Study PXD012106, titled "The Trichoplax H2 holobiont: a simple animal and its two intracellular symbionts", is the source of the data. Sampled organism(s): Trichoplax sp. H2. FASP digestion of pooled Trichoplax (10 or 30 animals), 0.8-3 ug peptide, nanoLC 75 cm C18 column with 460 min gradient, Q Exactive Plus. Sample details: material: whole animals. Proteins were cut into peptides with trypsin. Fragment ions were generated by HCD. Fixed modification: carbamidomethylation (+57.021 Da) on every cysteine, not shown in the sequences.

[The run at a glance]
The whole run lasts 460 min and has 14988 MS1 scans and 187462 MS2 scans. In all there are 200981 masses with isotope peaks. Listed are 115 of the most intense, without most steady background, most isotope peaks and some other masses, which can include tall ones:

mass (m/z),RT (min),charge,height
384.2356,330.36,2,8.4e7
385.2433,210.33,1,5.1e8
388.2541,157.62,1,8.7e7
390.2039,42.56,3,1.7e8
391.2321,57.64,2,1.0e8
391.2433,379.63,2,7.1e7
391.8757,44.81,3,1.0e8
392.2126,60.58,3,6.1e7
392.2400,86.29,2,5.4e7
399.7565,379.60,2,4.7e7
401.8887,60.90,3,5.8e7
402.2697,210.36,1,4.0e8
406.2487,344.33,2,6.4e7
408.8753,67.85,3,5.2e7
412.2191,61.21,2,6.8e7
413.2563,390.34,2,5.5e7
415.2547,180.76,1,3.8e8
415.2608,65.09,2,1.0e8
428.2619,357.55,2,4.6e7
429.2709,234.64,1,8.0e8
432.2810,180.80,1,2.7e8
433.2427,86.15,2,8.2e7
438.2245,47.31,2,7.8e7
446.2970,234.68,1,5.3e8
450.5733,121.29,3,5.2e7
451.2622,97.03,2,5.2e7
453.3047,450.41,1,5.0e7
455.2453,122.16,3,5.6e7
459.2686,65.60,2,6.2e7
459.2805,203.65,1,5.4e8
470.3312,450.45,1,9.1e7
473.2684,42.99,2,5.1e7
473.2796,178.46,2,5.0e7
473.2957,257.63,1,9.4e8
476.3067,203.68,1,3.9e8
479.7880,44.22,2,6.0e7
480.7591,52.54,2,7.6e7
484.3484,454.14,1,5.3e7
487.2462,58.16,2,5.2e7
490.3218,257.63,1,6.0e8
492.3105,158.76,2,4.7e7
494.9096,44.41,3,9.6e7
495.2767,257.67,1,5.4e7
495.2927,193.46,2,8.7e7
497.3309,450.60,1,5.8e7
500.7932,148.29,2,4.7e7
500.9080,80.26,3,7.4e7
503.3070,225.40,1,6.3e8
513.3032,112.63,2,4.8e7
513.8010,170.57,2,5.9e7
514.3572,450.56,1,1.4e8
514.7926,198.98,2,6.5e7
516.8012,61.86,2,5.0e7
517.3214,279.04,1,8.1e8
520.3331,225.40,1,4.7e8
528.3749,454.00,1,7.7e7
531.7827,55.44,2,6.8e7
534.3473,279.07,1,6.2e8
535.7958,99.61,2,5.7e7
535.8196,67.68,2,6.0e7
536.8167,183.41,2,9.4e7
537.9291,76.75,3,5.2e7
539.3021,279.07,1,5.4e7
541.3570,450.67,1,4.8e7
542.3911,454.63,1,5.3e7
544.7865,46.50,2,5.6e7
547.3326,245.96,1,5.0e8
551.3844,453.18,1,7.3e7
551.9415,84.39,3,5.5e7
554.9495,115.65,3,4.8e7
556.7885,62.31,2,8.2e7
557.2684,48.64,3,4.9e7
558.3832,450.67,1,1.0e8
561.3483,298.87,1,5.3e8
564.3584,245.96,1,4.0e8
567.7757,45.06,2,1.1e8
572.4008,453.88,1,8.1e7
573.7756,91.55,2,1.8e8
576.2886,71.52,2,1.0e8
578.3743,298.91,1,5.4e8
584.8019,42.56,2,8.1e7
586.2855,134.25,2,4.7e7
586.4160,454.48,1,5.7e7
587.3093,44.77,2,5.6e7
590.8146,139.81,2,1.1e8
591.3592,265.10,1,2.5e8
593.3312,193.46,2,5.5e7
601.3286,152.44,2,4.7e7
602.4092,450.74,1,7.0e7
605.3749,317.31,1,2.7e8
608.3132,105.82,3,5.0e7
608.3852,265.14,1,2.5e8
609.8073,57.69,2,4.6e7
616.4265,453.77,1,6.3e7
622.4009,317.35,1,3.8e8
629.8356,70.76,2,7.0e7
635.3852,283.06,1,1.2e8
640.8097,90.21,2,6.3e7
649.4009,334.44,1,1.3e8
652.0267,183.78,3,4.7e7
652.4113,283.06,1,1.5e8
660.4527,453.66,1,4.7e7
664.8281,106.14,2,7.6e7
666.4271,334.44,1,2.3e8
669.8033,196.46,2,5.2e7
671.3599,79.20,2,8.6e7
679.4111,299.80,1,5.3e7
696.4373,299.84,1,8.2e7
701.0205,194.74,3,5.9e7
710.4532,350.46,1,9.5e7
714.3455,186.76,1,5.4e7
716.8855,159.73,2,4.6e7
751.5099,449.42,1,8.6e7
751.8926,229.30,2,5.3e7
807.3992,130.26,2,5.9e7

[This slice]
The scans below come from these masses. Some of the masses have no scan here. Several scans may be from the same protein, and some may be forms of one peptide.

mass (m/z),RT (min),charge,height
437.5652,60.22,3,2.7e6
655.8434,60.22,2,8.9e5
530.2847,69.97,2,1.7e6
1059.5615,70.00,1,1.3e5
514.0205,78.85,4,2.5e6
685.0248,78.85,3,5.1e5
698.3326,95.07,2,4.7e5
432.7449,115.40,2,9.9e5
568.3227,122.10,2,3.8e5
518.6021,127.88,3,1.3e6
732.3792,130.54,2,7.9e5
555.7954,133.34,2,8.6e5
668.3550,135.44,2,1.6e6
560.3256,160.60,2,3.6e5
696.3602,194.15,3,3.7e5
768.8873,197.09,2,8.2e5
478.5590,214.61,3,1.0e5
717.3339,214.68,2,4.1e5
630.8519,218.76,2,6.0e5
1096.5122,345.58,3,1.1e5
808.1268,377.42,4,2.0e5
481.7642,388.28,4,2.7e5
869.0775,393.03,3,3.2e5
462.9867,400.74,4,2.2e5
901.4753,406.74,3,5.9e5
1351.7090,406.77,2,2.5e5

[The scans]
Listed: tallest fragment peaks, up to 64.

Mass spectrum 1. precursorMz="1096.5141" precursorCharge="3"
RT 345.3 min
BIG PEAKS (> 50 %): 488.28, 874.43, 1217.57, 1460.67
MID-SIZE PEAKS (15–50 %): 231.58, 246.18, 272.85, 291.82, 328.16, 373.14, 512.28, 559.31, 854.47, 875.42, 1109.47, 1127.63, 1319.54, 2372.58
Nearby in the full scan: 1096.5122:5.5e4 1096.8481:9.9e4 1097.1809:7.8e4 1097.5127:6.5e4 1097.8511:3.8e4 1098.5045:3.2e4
Candidate sequences:
#1 AINNVVAACKNESVDEDLQEDVDEAANQVK | 60%
Protein: FERM domain-containing protein (TRIADDRAFT_19795, B3RHY4, Trichoplax adhaerens), if the peptide is right
Peak assignments:
246.18	y2
328.16	NNV internal
373.14	QED internal
488.28	y4
512.28	b5
559.31	y5
874.43	y8
1217.57	y11

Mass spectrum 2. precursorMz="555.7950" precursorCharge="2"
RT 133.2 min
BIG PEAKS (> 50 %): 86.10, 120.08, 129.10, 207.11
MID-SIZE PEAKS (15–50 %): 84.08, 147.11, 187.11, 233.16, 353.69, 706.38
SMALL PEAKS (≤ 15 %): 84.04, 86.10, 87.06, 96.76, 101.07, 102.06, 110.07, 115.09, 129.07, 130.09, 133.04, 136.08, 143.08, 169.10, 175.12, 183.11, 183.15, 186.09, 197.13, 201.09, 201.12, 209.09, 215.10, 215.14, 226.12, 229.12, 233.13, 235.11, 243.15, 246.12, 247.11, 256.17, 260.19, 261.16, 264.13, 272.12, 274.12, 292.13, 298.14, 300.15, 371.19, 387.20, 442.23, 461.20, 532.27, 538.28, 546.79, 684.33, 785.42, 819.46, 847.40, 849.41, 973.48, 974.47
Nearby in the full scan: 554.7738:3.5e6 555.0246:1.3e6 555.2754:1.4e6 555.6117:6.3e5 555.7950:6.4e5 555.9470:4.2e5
Candidate sequences:
#1 QYLPAEYVK | 99%
Protein: FERM domain-containing protein (TRIADDRAFT_19795, B3RHY4, Trichoplax adhaerens)
Peak assignments:
84.04	imm. E-H2O
84.08	imm. K-NH3
86.10	imm. L/I
101.07	a1
102.06	imm. E
129.10	y1-H2O
130.09	y1-NH3
136.08	imm. Y
147.11	y1
264.13	a2
274.12	b2-H2O
292.13	b2
298.14	PAE internal
353.69	y6++
387.20	b3-H2O
461.20	PAEY internal
538.28	y4
546.79	precursor-H2O++
684.33	b6-H2O
706.38	y6
819.46	y7
847.40	b7-H2O

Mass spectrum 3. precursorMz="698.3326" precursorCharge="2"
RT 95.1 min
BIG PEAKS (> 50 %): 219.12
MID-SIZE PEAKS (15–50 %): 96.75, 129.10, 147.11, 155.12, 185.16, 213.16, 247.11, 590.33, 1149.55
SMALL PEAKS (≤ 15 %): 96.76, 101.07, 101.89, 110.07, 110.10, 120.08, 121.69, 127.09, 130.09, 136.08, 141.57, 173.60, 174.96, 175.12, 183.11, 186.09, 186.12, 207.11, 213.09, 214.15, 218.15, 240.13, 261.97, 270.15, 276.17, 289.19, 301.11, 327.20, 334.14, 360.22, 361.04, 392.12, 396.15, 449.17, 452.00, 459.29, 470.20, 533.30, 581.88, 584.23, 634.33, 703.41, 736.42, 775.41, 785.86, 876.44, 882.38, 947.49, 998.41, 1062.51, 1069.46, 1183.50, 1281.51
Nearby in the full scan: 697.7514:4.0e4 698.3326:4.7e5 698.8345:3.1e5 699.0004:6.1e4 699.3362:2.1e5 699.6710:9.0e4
Candidate sequences:
#1 M(+15.99)VSDATGQMVAAAK | 99%
Protein: FERM domain-containing protein (TRIADDRAFT_19795, B3RHY4, Trichoplax adhaerens)
Peak assignments:
101.07	imm. Q
129.10	y1-H2O
130.09	y1-NH3
147.11	y1
183.11	b2-CH4SO
186.09	GQ internal
218.15	y2
219.12	a2
247.11	b2
270.15	b3-CH4SO
289.19	y3
334.14	b3
360.22	y4
449.17	b4
459.29	y5
590.33	y6
775.41	y8
947.49	y10
1062.51	y11
1149.55	y12

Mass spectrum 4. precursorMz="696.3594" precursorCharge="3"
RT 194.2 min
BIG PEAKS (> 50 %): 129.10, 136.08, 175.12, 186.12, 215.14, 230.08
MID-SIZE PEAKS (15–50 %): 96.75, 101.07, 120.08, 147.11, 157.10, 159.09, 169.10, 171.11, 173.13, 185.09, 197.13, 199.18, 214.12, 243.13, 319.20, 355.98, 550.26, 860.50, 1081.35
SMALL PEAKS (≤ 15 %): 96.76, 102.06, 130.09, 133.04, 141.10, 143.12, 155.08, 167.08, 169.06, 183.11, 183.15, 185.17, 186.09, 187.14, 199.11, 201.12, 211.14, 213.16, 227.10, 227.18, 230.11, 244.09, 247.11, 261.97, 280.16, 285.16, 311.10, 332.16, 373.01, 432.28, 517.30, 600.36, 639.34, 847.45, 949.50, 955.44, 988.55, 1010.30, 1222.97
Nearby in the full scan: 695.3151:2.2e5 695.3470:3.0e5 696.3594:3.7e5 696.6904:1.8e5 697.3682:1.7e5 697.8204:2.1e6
Candidate sequences:
#1 NVASNSNDPSLQDTVIITAK | 90%
Protein: FERM domain-containing protein (TRIADDRAFT_19795, B3RHY4, Trichoplax adhaerens)
Peak assignments:
101.07	imm. Q
129.10	y1-H2O
130.09	y1-NH3
147.11	y1
186.12	a2
201.12	y2-NH3
214.12	b2
285.16	b3
319.20	y3
432.28	y4
860.50	y8

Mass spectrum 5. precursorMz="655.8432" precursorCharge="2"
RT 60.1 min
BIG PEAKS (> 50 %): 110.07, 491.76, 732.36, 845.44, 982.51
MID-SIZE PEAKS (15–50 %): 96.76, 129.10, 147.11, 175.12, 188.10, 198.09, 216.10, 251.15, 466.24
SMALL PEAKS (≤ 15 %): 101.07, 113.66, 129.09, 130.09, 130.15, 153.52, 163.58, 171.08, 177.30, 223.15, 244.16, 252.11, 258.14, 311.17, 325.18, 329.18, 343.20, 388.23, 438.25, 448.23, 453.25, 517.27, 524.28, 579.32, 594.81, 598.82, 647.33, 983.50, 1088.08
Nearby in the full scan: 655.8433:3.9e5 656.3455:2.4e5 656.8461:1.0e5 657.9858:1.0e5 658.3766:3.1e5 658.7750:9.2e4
Candidate sequences:
#1 NTLHISQENVR | 99%
Protein: FERM domain-containing protein (TRIADDRAFT_19795, B3RHY4, Trichoplax adhaerens)
Peak assignments:
101.07	imm. Q
110.07	imm. H
175.12	y1
188.10	a2
198.09	b2-H2O
216.10	b2
223.15	LH-CO internal
251.15	LH internal
311.17	b3-H2O
329.18	b3
388.23	y3
438.25	a4
448.23	b4-H2O
466.24	b4
491.76	y8++
517.27	y4
579.32	b5
598.82	y10++
647.33	precursor-NH3++
732.36	y6
845.44	y7
982.51	y8

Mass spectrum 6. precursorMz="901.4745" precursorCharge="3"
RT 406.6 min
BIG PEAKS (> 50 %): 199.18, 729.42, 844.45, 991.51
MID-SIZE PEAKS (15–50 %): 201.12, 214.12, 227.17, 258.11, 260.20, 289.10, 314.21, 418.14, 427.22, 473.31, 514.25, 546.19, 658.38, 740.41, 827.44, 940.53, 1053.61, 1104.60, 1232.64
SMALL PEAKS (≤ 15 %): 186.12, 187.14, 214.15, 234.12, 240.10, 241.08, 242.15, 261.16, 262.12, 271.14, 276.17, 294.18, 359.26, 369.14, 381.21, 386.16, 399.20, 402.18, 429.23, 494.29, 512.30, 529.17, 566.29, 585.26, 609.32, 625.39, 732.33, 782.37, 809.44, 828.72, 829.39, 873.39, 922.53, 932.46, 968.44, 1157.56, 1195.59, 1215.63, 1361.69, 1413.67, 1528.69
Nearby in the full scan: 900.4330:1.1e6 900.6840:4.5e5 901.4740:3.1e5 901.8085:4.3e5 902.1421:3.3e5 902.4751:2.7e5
Candidate sequences:
#1 ILSPTLDSLLCQEQLFDAGQNVIK | 99%
Protein: FERM domain-containing protein (TRIADDRAFT_19795, B3RHY4, Trichoplax adhaerens)
Peak assignments:
186.12	NV-CO internal
199.18	a2
201.12	LS internal
214.12	NV internal
214.15	QL-CO internal
227.17	b2
240.10	QE-H2O internal
242.15	QL internal
258.11	QE internal
260.20	y2
261.16	LF internal
289.10	CQ internal
314.21	b3
359.26	y3
386.16	QEQ internal
399.20	GQNV internal
402.18	LCQ internal
418.14	CQE internal
427.22	PTLD internal
429.23	LDSL internal
473.31	y4
494.29	b5-H2O
512.30	b5
514.25	PTLDS internal
546.19	CQEQ internal
625.39	b6
658.38	y6
729.42	y7
740.41	b7
809.44	b8-H2O
827.44	b8
844.45	y8
940.53	b9
991.51	y9
1053.61	b10
1104.60	y10
1215.63	y11-NH3
1361.69	y12

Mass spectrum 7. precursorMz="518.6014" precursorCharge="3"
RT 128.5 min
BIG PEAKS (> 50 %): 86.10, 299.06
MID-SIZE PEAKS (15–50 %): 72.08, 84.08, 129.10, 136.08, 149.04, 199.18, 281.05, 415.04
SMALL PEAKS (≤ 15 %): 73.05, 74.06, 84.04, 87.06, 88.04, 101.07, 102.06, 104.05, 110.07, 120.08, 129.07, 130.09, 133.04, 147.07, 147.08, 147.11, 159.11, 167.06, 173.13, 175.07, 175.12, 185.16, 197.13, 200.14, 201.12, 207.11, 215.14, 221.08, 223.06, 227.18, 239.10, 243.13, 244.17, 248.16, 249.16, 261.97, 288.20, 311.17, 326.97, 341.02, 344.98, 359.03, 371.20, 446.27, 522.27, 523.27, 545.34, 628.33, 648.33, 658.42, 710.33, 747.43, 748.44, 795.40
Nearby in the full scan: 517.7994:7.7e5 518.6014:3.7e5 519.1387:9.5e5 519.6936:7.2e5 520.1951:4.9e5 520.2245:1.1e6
Candidate sequences:
#1 QSLLEAANDAGIHSK | 60%
Protein: FERM domain-containing protein (TRIADDRAFT_19795, B3RHY4, Trichoplax adhaerens), if the peptide is right
Peak assignments:
74.06	y1++
84.04	imm. E-H2O
84.08	imm. K-NH3
86.10	imm. L/I
87.06	imm. N
88.04	imm. D
101.07	a1
102.06	imm. E
110.07	imm. H
129.10	y1-H2O
130.09	y1-NH3
147.11	y1
311.17	b3-H2O
371.20	y3

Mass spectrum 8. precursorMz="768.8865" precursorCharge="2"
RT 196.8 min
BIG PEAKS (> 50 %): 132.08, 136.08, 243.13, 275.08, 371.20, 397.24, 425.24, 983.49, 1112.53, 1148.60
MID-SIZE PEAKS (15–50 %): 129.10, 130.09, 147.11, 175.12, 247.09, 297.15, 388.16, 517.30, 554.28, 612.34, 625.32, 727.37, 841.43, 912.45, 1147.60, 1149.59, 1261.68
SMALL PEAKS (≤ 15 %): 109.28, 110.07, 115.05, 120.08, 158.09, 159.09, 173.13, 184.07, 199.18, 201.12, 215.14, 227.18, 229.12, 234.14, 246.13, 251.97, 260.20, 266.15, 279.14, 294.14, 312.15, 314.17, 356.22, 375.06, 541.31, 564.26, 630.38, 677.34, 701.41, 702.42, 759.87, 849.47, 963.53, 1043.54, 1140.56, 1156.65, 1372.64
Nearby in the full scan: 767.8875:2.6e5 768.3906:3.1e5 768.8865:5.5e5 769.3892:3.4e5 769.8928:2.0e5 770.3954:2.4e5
Candidate sequences:
#1 (-17.03)-QSLLEAANDAGIHSK | 99%
Protein: FERM domain-containing protein (TRIADDRAFT_19795, B3RHY4, Trichoplax adhaerens)
Peak assignments:
110.07	imm. H
129.10	y1-H2O
130.09	y1-NH3
147.11	y1
173.13	SL-CO internal
199.18	LL-CO internal
201.12	SL internal
215.14	LE-CO internal
227.18	LL internal
234.14	y2
243.13	LE internal
294.14	b3-H2O
312.15	b3
314.17	LEA internal
356.22	LLE internal
371.20	y3
397.24	a4
425.24	b4
541.31	y5
554.28	b5
612.34	y6
625.32	b6
727.37	y7
759.87	precursor-H2O++
912.45	y9
983.49	y10
1112.53	y11
1372.64	b14-H2O

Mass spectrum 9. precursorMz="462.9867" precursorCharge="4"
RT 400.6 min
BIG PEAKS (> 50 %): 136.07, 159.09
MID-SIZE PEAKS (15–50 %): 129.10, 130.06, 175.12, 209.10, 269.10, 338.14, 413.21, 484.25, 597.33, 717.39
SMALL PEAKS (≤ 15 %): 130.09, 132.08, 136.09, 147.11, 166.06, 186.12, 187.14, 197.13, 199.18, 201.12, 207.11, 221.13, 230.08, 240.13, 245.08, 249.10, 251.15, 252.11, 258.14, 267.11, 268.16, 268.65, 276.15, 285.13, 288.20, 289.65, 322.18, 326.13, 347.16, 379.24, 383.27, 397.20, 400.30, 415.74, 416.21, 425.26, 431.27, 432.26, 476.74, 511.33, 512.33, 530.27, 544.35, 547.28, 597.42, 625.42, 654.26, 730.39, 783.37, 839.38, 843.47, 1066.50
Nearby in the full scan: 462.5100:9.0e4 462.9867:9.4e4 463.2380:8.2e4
Candidate sequences:
#1 KLHTDDELNWLAHEK | 99%
Protein: FERM domain-containing protein (TRIADDRAFT_19795, B3RHY4, Trichoplax adhaerens)
Peak assignments:
129.10	y1-H2O
130.09	y1-NH3
147.11	y1
159.09	imm. W
207.11	y3++
258.14	y2-H2O
276.15	y2
289.65	b5-NH3++
322.18	LAH internal
338.14	AHE internal
347.16	b6-NH3++
379.24	b3
413.21	y3
476.74	b8++
484.25	y4
597.33	y5
839.38	b7
1066.50	b9
Another precursor seems to contribute: MHGVDNYTFHNVLDDQHIR (5+), giving y1 175.12, b2 269.10, y2 288.20, b3 326.13, y3 425.26, b6 654.26, y6 783.37

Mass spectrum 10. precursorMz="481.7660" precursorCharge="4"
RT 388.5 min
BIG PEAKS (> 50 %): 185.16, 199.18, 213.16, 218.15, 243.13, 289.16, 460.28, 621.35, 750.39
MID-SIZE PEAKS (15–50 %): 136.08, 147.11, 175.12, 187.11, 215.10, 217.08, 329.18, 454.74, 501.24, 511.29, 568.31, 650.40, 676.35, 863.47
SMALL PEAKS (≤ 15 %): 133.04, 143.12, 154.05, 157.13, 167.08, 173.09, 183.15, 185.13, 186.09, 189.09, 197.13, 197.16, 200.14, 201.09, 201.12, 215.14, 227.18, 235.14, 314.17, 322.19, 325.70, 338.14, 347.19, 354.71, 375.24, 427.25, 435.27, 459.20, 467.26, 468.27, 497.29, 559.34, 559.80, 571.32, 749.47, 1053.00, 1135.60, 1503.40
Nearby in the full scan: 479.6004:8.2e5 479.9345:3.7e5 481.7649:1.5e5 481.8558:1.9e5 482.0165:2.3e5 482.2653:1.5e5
Candidate sequences:
#1 KILSEHAELGGLSELEAK | 99%
Protein: FERM domain-containing protein (TRIADDRAFT_19795, B3RHY4, Trichoplax adhaerens)
Peak assignments:
147.11	y1
200.14	y2-H2O
201.12	y2-NH3
218.15	y2
314.17	AEL internal
329.18	y3-H2O
338.14	EHA internal
347.19	y3
354.71	b6++
454.74	b8++
460.28	y4
511.29	b9++
559.80	b11-NH3++
568.31	b11++
571.32	y5-H2O
676.35	y6
1135.60	b11

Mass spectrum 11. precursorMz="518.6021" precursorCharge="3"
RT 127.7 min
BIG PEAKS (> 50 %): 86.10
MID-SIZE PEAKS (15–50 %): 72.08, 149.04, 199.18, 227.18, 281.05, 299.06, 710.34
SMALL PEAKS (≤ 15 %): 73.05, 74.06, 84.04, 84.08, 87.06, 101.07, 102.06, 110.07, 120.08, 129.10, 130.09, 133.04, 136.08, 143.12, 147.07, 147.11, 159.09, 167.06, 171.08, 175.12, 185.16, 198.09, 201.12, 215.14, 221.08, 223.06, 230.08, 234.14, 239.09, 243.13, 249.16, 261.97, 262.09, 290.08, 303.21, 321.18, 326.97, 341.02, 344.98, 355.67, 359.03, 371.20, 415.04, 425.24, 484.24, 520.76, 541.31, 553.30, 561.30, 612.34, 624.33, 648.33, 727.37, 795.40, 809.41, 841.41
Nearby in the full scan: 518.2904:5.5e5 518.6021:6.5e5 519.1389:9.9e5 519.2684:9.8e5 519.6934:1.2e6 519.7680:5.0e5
Compared with scan 8, this peptide measures about 17.03 Da heavier. Recurring here: that scan's y1, y2, y3, y5, y6 and y7.
Candidate sequences:
#1 QSLLEAANDAGIHSK | 99%
Protein: FERM domain-containing protein (TRIADDRAFT_19795, B3RHY4, Trichoplax adhaerens)
Peak assignments:
74.06	y1++
84.04	imm. E-H2O
84.08	imm. K-NH3
86.10	imm. L/I
87.06	imm. N
101.07	a1
102.06	imm. E
110.07	imm. H
129.10	y1-H2O
130.09	y1-NH3
147.11	y1
198.09	b2-H2O
234.14	y2
355.67	y7-NH3++
371.20	y3
425.24	b4-NH3
541.31	y5
553.30	b5-H2O
612.34	y6
624.33	b6-H2O
727.37	y7
809.41	b8-H2O
841.41	y8

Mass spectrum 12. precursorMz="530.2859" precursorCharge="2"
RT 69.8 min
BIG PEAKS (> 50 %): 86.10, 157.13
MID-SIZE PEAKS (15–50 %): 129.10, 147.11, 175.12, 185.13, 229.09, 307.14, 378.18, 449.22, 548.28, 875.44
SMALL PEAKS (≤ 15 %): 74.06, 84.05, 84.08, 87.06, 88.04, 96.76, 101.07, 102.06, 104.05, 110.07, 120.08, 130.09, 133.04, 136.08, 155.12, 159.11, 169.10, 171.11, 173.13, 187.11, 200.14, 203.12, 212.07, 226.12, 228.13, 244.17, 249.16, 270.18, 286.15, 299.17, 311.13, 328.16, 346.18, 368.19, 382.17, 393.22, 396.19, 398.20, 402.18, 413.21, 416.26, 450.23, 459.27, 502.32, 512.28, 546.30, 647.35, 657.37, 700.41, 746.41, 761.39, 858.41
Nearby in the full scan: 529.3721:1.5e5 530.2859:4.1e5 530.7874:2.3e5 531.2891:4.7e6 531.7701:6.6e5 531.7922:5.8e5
Candidate sequences:
#1 AINNVVAACK | 99%
Protein: FERM domain-containing protein (TRIADDRAFT_19795, B3RHY4, Trichoplax adhaerens)
Peak assignments:
84.08	imm. K-NH3
86.10	imm. L/I
87.06	imm. N
129.10	y1-H2O
130.09	y1-NH3
133.04	imm. C(cam)
147.11	y1
157.13	a2
171.11	VA internal
185.13	b2
200.14	IN-CO internal
228.13	IN internal
229.09	NN internal
270.18	VVA internal
299.17	b3
307.14	y2
328.16	NNV internal
378.18	y3
396.19	b4-NH3
402.18	VAAC internal
413.21	b4
449.22	y4
512.28	b5
548.28	y5
647.35	y6
761.39	y7
858.41	y8-NH3
875.44	y8

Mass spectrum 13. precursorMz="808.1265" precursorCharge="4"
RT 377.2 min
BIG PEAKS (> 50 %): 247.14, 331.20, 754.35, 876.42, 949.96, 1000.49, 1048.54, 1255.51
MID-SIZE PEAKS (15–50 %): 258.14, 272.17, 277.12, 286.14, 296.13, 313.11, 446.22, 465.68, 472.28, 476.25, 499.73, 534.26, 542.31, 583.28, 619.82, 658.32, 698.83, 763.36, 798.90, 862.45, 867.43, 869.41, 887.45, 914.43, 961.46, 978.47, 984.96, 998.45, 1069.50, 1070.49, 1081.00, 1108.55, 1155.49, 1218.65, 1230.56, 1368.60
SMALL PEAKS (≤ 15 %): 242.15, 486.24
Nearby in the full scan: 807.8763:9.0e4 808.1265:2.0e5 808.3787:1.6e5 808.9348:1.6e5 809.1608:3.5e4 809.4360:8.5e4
Candidate sequences:
#1 GTHPVTFEEACTFGGLQCQIQIGNHDPSK selected as M+1 | 90%
Protein: FERM domain-containing protein (TRIADDRAFT_19795, B3RHY4, Trichoplax adhaerens)
Peak assignments:
242.15	LQ internal
277.12	FE internal
296.13	b3
331.20	y3
446.22	y4
499.73	b9++
583.28	y5
698.83	y12++
754.35	y7
867.43	y8
869.41	b8
876.42	y16++
949.96	y17++
998.45	b9
1000.49	y18++
1069.50	b10

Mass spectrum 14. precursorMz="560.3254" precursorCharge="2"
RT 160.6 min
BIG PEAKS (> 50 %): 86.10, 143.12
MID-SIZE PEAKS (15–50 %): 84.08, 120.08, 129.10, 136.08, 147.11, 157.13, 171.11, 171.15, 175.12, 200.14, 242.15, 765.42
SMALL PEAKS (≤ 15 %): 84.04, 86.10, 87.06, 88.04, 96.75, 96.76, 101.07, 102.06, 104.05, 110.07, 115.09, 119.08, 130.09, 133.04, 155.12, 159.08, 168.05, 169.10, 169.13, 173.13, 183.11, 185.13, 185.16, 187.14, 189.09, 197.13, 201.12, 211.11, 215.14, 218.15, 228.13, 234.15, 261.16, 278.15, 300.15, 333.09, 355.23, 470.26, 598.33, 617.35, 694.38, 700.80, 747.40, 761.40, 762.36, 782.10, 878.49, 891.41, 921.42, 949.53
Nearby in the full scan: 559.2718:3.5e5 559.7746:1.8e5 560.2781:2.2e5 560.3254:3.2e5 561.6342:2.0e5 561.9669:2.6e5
Candidate sequences:
#1 AVALATTTLMK | 99%
Protein: FERM domain-containing protein (TRIADDRAFT_19795, B3RHY4, Trichoplax adhaerens)
Peak assignments:
84.08	imm. K-NH3
86.10	imm. L/I
104.05	imm. M
129.10	y1-H2O
130.09	y1-NH3
143.12	a2
147.11	y1
157.13	AL-CO internal
171.11	b2
185.13	AL internal
187.14	TL-CO internal
197.13	TL-H2O internal
215.14	TL internal
242.15	b3
278.15	y2
355.23	b4
694.38	y6
747.40	y7-H2O
765.42	y7
878.49	y8
949.53	y9

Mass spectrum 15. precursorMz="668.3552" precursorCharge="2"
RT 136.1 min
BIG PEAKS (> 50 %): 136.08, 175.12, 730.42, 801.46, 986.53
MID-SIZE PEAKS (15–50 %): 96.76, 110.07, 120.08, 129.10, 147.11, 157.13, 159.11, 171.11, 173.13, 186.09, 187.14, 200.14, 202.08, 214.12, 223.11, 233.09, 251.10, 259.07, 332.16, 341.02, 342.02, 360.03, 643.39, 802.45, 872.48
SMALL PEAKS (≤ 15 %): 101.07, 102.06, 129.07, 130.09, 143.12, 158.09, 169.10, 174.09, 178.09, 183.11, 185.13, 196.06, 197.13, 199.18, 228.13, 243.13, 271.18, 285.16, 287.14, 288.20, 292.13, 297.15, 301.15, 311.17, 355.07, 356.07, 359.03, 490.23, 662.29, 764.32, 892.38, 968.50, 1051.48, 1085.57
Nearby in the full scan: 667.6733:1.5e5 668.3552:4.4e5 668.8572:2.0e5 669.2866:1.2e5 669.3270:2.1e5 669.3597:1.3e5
Candidate sequences:
#1 YSVNAASGNALIR | 99%
Protein: FERM domain-containing protein (TRIADDRAFT_19795, B3RHY4, Trichoplax adhaerens)
Peak assignments:
136.08	imm. Y
157.13	AL-CO internal
158.09	y1-NH3
175.12	y1
185.13	AL internal
186.09	NA internal
214.12	VN internal
223.11	a2
233.09	b2-H2O
251.10	b2
271.18	y2-NH3
285.16	VNA internal
287.14	AASG internal
288.20	y2
301.15	SVN internal
332.16	b3-H2O
643.39	y6
730.42	y7
801.46	y8
872.48	y9
986.53	y10

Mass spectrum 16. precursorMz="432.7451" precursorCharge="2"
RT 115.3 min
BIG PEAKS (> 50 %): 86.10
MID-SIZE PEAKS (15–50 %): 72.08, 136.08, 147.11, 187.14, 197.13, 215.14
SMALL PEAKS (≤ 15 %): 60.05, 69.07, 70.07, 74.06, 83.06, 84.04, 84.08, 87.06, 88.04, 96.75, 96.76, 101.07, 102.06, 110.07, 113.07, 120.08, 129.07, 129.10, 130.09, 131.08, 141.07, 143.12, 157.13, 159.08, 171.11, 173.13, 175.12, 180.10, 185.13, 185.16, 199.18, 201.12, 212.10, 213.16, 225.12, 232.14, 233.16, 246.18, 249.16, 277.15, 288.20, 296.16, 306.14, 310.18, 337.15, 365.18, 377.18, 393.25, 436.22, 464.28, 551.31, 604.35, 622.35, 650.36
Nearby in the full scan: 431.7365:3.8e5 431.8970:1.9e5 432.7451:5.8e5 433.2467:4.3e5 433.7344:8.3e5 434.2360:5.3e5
Candidate sequences:
#1 ELASAFVK | 99%
Protein: FERM domain-containing protein (TRIADDRAFT_19795, B3RHY4, Trichoplax adhaerens)
Peak assignments:
60.05	imm. S
72.08	imm. V
84.04	imm. E-H2O
84.08	imm. K-NH3
86.10	imm. L/I
102.06	a1
120.08	imm. F
129.10	y1-H2O
130.09	y1-NH3
131.08	AS-CO internal
141.07	AS-H2O internal
147.11	y1
157.13	LA-CO internal
159.08	AS internal
185.13	LA internal
215.14	a2
225.12	b2-H2O
246.18	y2
296.16	b3-H2O
306.14	SAF internal
377.18	ASAF internal
393.25	y3
464.28	y4
551.31	y5
604.35	y6-H2O
622.35	y6

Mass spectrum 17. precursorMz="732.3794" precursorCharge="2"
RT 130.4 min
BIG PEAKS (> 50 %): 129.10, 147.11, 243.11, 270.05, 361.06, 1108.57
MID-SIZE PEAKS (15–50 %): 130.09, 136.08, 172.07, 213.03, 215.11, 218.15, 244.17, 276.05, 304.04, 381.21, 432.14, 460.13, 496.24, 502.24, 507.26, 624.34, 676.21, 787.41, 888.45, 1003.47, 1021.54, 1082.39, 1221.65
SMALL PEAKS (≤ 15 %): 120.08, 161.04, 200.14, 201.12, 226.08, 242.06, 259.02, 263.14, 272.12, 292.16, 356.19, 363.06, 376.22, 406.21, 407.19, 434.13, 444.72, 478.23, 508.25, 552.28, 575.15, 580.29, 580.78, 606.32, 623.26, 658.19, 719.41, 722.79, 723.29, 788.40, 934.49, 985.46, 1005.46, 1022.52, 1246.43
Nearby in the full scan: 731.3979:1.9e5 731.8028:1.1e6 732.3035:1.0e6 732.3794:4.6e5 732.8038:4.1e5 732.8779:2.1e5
Candidate sequences:
#1 NGAISSSQLVTCVK | 99%
Protein: FERM domain-containing protein (TRIADDRAFT_19795, B3RHY4, Trichoplax adhaerens)
Peak assignments:
129.10	y1-H2O
130.09	y1-NH3
147.11	y1
172.07	b2
215.11	a3
226.08	b3-NH3
243.11	b3
356.19	b4
406.21	y3
507.26	y4
606.32	y5
719.41	y6
934.49	y8
1021.54	y9
1108.57	y10
1221.65	y11

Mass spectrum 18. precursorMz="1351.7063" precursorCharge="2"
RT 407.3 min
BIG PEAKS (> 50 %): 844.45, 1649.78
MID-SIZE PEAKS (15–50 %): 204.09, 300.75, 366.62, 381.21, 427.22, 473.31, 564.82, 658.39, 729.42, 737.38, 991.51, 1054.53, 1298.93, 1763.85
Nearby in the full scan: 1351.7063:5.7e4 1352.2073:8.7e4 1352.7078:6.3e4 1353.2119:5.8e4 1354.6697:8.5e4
Same neutral mass as scan 6, at another charge. Shared peaks include scan 6's y4, y6, y7, y8 and y9.
Candidate sequences:
#1 ILSPTLDSLLCQEQLFDAGQNVIK | 90%
Protein: FERM domain-containing protein (TRIADDRAFT_19795, B3RHY4, Trichoplax adhaerens)
Peak assignments:
427.22	PTLD internal
473.31	y4
658.39	y6
729.42	y7
844.45	y8
991.51	y9
1649.78	y14

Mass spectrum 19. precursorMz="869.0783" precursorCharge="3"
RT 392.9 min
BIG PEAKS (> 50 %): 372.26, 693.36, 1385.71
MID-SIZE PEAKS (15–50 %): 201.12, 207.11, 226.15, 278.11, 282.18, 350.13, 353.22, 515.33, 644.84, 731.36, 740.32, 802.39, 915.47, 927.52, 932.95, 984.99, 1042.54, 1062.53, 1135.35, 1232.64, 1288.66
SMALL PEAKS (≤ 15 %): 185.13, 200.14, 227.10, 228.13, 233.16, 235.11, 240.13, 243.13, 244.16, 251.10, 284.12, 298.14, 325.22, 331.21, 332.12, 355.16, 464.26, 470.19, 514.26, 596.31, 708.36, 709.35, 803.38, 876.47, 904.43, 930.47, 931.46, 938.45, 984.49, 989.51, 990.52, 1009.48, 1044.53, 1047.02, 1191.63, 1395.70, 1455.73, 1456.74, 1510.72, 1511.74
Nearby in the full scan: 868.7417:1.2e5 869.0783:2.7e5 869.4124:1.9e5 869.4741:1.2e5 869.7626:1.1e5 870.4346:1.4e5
Candidate sequences:
#1 FSDYNLGPEADYGLFLADEDPKK selected as M+1 | 99%
Protein: FERM domain-containing protein (TRIADDRAFT_19795, B3RHY4, Trichoplax adhaerens)
Peak assignments:
207.11	a2
235.11	b2
284.12	GPE internal
298.14	PEA internal
332.12	b3-H2O
350.13	b3
355.16	GPEA internal
372.26	y3
731.36	y6
740.32	b6
802.39	y7
904.43	y16++
915.47	y8
932.95	y17++
989.51	y18++
1044.53	y9-H2O
1062.53	y9
1232.64	y11
1395.70	y12
1510.72	y13

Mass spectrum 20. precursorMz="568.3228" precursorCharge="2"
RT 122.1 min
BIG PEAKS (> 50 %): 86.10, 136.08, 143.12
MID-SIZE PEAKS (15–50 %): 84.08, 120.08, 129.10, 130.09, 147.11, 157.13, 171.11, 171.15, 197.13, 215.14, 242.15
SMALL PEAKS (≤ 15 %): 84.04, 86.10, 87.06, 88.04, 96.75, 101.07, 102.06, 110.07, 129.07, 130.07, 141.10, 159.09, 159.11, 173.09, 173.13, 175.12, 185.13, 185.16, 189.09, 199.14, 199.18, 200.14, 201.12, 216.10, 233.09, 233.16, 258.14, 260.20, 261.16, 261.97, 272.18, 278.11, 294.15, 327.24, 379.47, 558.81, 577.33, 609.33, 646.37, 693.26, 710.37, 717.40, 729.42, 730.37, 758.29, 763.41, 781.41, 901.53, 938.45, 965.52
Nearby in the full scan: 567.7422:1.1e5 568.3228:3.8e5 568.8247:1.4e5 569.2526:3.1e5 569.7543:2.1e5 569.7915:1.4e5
Against scan 14, the neutral mass is about 15.99 Da heavier. Recurring here: that scan's b2, b3 and y1. Shifted by that mass: scan 14's y2 to 294.15, y6 to 710.37, y7 to 781.41, y9 to 965.52.
Candidate sequences:
#1 AVALATTTLM(+15.99)K | 99%
Protein: FERM domain-containing protein (TRIADDRAFT_19795, B3RHY4, Trichoplax adhaerens)
Peak assignments:
84.08	imm. K-NH3
86.10	imm. L/I
129.10	y1-H2O
130.09	y1-NH3
143.12	a2
147.11	y1
171.11	b2
242.15	b3
294.15	y2
609.33	y5
710.37	y6
729.42	b8
763.41	y7-H2O
781.41	y7
901.53	y9-CH4SO
965.52	y9

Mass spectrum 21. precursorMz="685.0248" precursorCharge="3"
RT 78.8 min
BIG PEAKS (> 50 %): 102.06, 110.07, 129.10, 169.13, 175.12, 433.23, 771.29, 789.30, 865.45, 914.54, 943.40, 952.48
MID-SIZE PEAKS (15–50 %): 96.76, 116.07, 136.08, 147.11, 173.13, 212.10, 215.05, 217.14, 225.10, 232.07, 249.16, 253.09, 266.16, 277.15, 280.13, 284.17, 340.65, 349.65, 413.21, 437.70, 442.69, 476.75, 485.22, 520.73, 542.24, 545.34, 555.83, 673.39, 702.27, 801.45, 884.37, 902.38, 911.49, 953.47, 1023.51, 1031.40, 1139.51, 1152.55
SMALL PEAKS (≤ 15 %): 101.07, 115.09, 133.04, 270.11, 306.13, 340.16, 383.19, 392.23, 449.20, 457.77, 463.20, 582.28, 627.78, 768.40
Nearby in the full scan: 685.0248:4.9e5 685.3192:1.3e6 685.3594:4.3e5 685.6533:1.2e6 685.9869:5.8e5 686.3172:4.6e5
Candidate sequences:
#1 ACTQRPNDPVLQQELKR | 99%
Protein: FERM domain-containing protein (TRIADDRAFT_19795, B3RHY4, Trichoplax adhaerens)
Peak assignments:
101.07	imm. Q
102.06	imm. E
133.04	imm. C(cam)
175.12	y1
232.07	b2
392.23	y6-H2O++
457.77	y7++
463.20	b8-H2O++
520.73	b9++
545.34	y4
555.83	y9++
673.39	y5
801.45	y6
911.49	y15++
914.54	y7
943.40	b8
1139.51	b10
Another precursor seems to contribute: HSLM(+15.99)GCSIEASPNQIEHK (3+), giving y1 147.11, b2 225.10, y2 284.17, y3 413.21, b4 485.22, b5 542.24, b6 702.27, y6 768.40, b7 789.30, y7 865.45, b8 902.38, y8 952.48, y9 1023.51

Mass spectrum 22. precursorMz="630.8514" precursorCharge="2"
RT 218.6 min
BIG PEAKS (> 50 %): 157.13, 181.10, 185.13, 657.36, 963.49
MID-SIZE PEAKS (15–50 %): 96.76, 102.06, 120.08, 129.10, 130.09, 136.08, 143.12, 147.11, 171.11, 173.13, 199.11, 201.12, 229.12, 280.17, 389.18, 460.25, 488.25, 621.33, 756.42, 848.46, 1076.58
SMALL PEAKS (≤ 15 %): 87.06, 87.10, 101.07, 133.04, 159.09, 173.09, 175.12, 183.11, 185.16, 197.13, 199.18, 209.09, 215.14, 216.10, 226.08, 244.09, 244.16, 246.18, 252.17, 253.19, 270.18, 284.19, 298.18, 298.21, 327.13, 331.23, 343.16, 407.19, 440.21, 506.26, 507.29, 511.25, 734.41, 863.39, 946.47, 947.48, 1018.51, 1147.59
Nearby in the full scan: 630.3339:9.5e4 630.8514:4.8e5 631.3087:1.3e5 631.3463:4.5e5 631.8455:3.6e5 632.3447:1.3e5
Candidate sequences:
#1 IAIDNLNNFVK | 99%
Protein: FERM domain-containing protein (TRIADDRAFT_19795, B3RHY4, Trichoplax adhaerens)
Peak assignments:
87.06	imm. N
120.08	imm. F
129.10	y1-H2O
130.09	y1-NH3
147.11	y1
157.13	a2
185.13	b2
246.18	y2
298.21	b3
343.16	IDN internal
507.29	y4
621.33	y5
734.41	y6
848.46	y7
946.47	y8-NH3
947.48	y8-NH3 iso1
963.49	y8
1076.58	y9

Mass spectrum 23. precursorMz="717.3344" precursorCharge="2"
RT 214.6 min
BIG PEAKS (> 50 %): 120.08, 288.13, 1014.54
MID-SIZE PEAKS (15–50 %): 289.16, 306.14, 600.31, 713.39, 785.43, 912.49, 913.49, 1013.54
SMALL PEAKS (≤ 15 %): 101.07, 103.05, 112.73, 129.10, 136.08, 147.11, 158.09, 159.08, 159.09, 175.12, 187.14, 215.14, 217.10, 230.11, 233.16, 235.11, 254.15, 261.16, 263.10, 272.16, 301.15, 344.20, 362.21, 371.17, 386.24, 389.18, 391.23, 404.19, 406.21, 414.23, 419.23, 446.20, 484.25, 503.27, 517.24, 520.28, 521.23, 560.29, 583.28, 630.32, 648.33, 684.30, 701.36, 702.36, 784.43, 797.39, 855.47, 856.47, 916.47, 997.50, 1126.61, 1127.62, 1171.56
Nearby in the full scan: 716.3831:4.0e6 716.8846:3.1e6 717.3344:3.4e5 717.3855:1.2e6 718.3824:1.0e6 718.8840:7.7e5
Candidate sequences:
#1 FDSSSIIYDVCK | 99%
Protein: FERM domain-containing protein (TRIADDRAFT_19795, B3RHY4, Trichoplax adhaerens)
Peak assignments:
120.08	imm. F
129.10	y1-H2O
136.08	imm. Y
147.11	y1
235.11	a2
263.10	b2
389.18	y3-NH3
406.21	y3
521.23	y4
684.30	y5
797.39	y6
997.50	y8
1171.56	y10
Another precursor seems to contribute: ASFITGAALPVDGGR (2+), giving b2 159.08, y1 175.12, y3 289.16, b3 306.14, y4 404.19, b4 419.23, b5 520.28, y6 600.31, b7 648.33, y7 713.39, y8 784.43, y9 855.47, y10 912.49, y11 1013.54, y12 1126.61

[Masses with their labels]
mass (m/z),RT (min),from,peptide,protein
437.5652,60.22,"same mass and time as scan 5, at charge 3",NTLHISQENVR,FERM domain-containing protein (B3RHY4)
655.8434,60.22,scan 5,NTLHISQENVR,FERM domain-containing protein (B3RHY4)
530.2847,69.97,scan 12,AINNVVAACK,FERM domain-containing protein (B3RHY4)
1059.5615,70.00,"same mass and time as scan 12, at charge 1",AINNVVAACK,FERM domain-containing protein (B3RHY4)
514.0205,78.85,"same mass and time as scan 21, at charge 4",ACTQRPNDPVLQQELKR,FERM domain-containing protein (B3RHY4)
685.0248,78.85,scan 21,ACTQRPNDPVLQQELKR,FERM domain-containing protein (B3RHY4)
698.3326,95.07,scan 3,M(+15.99)VSDATGQMVAAAK,FERM domain-containing protein (B3RHY4)
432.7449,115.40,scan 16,ELASAFVK,FERM domain-containing protein (B3RHY4)
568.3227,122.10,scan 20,AVALATTTLM(+15.99)K,FERM domain-containing protein (B3RHY4)
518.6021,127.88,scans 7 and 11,QSLLEAANDAGIHSK,FERM domain-containing protein (B3RHY4)
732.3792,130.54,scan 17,NGAISSSQLVTCVK,FERM domain-containing protein (B3RHY4)
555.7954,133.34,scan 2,QYLPAEYVK,FERM domain-containing protein (B3RHY4)
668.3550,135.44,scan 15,YSVNAASGNALIR,FERM domain-containing protein (B3RHY4)
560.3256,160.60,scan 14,AVALATTTLMK,FERM domain-containing protein (B3RHY4)
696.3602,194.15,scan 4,NVASNSNDPSLQDTVIITAK,FERM domain-containing protein (B3RHY4)
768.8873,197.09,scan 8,(-17.03)-QSLLEAANDAGIHSK,FERM domain-containing protein (B3RHY4)
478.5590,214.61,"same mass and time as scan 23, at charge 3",FDSSSIIYDVCK,FERM domain-containing protein (B3RHY4)
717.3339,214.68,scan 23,FDSSSIIYDVCK,FERM domain-containing protein (B3RHY4)
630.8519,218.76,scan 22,IAIDNLNNFVK,FERM domain-containing protein (B3RHY4)
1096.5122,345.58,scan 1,AINNVVAACKNESVDEDLQEDVDEAANQVK (uncertain),"FERM domain-containing protein (B3RHY4), if the peptide is right"
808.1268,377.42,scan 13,GTHPVTFEEACTFGGLQCQIQIGNHDPSK selected as M+1,FERM domain-containing protein (B3RHY4)
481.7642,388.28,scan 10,KILSEHAELGGLSELEAK,FERM domain-containing protein (B3RHY4)
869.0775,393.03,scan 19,FSDYNLGPEADYGLFLADEDPKK selected as M+1,FERM domain-containing protein (B3RHY4)
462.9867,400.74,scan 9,KLHTDDELNWLAHEK,FERM domain-containing protein (B3RHY4)
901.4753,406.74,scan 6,ILSPTLDSLLCQEQLFDAGQNVIK,FERM domain-containing protein (B3RHY4)
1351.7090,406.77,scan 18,ILSPTLDSLLCQEQLFDAGQNVIK,FERM domain-containing protein (B3RHY4)

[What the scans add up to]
- Scans 2, 3, 4, 5, 6, 8, 9, 10, 11, 12, 13, 14, 15, 16, 17, 18, 19, 20, 21, 22 and 23: 18 peptides of FERM domain-containing protein (TRIADDRAFT_19795, B3RHY4, Trichoplax adhaerens). These scans cover residues 1-12, 18-40, 144-158, 206-234, 244-252, 259-276, 513-523, 591-598, 612-626, 651-661, 665-732, 753-763, 840-870 and 877-889 of its 2468 residues. Scans 1 and 7 may belong here too.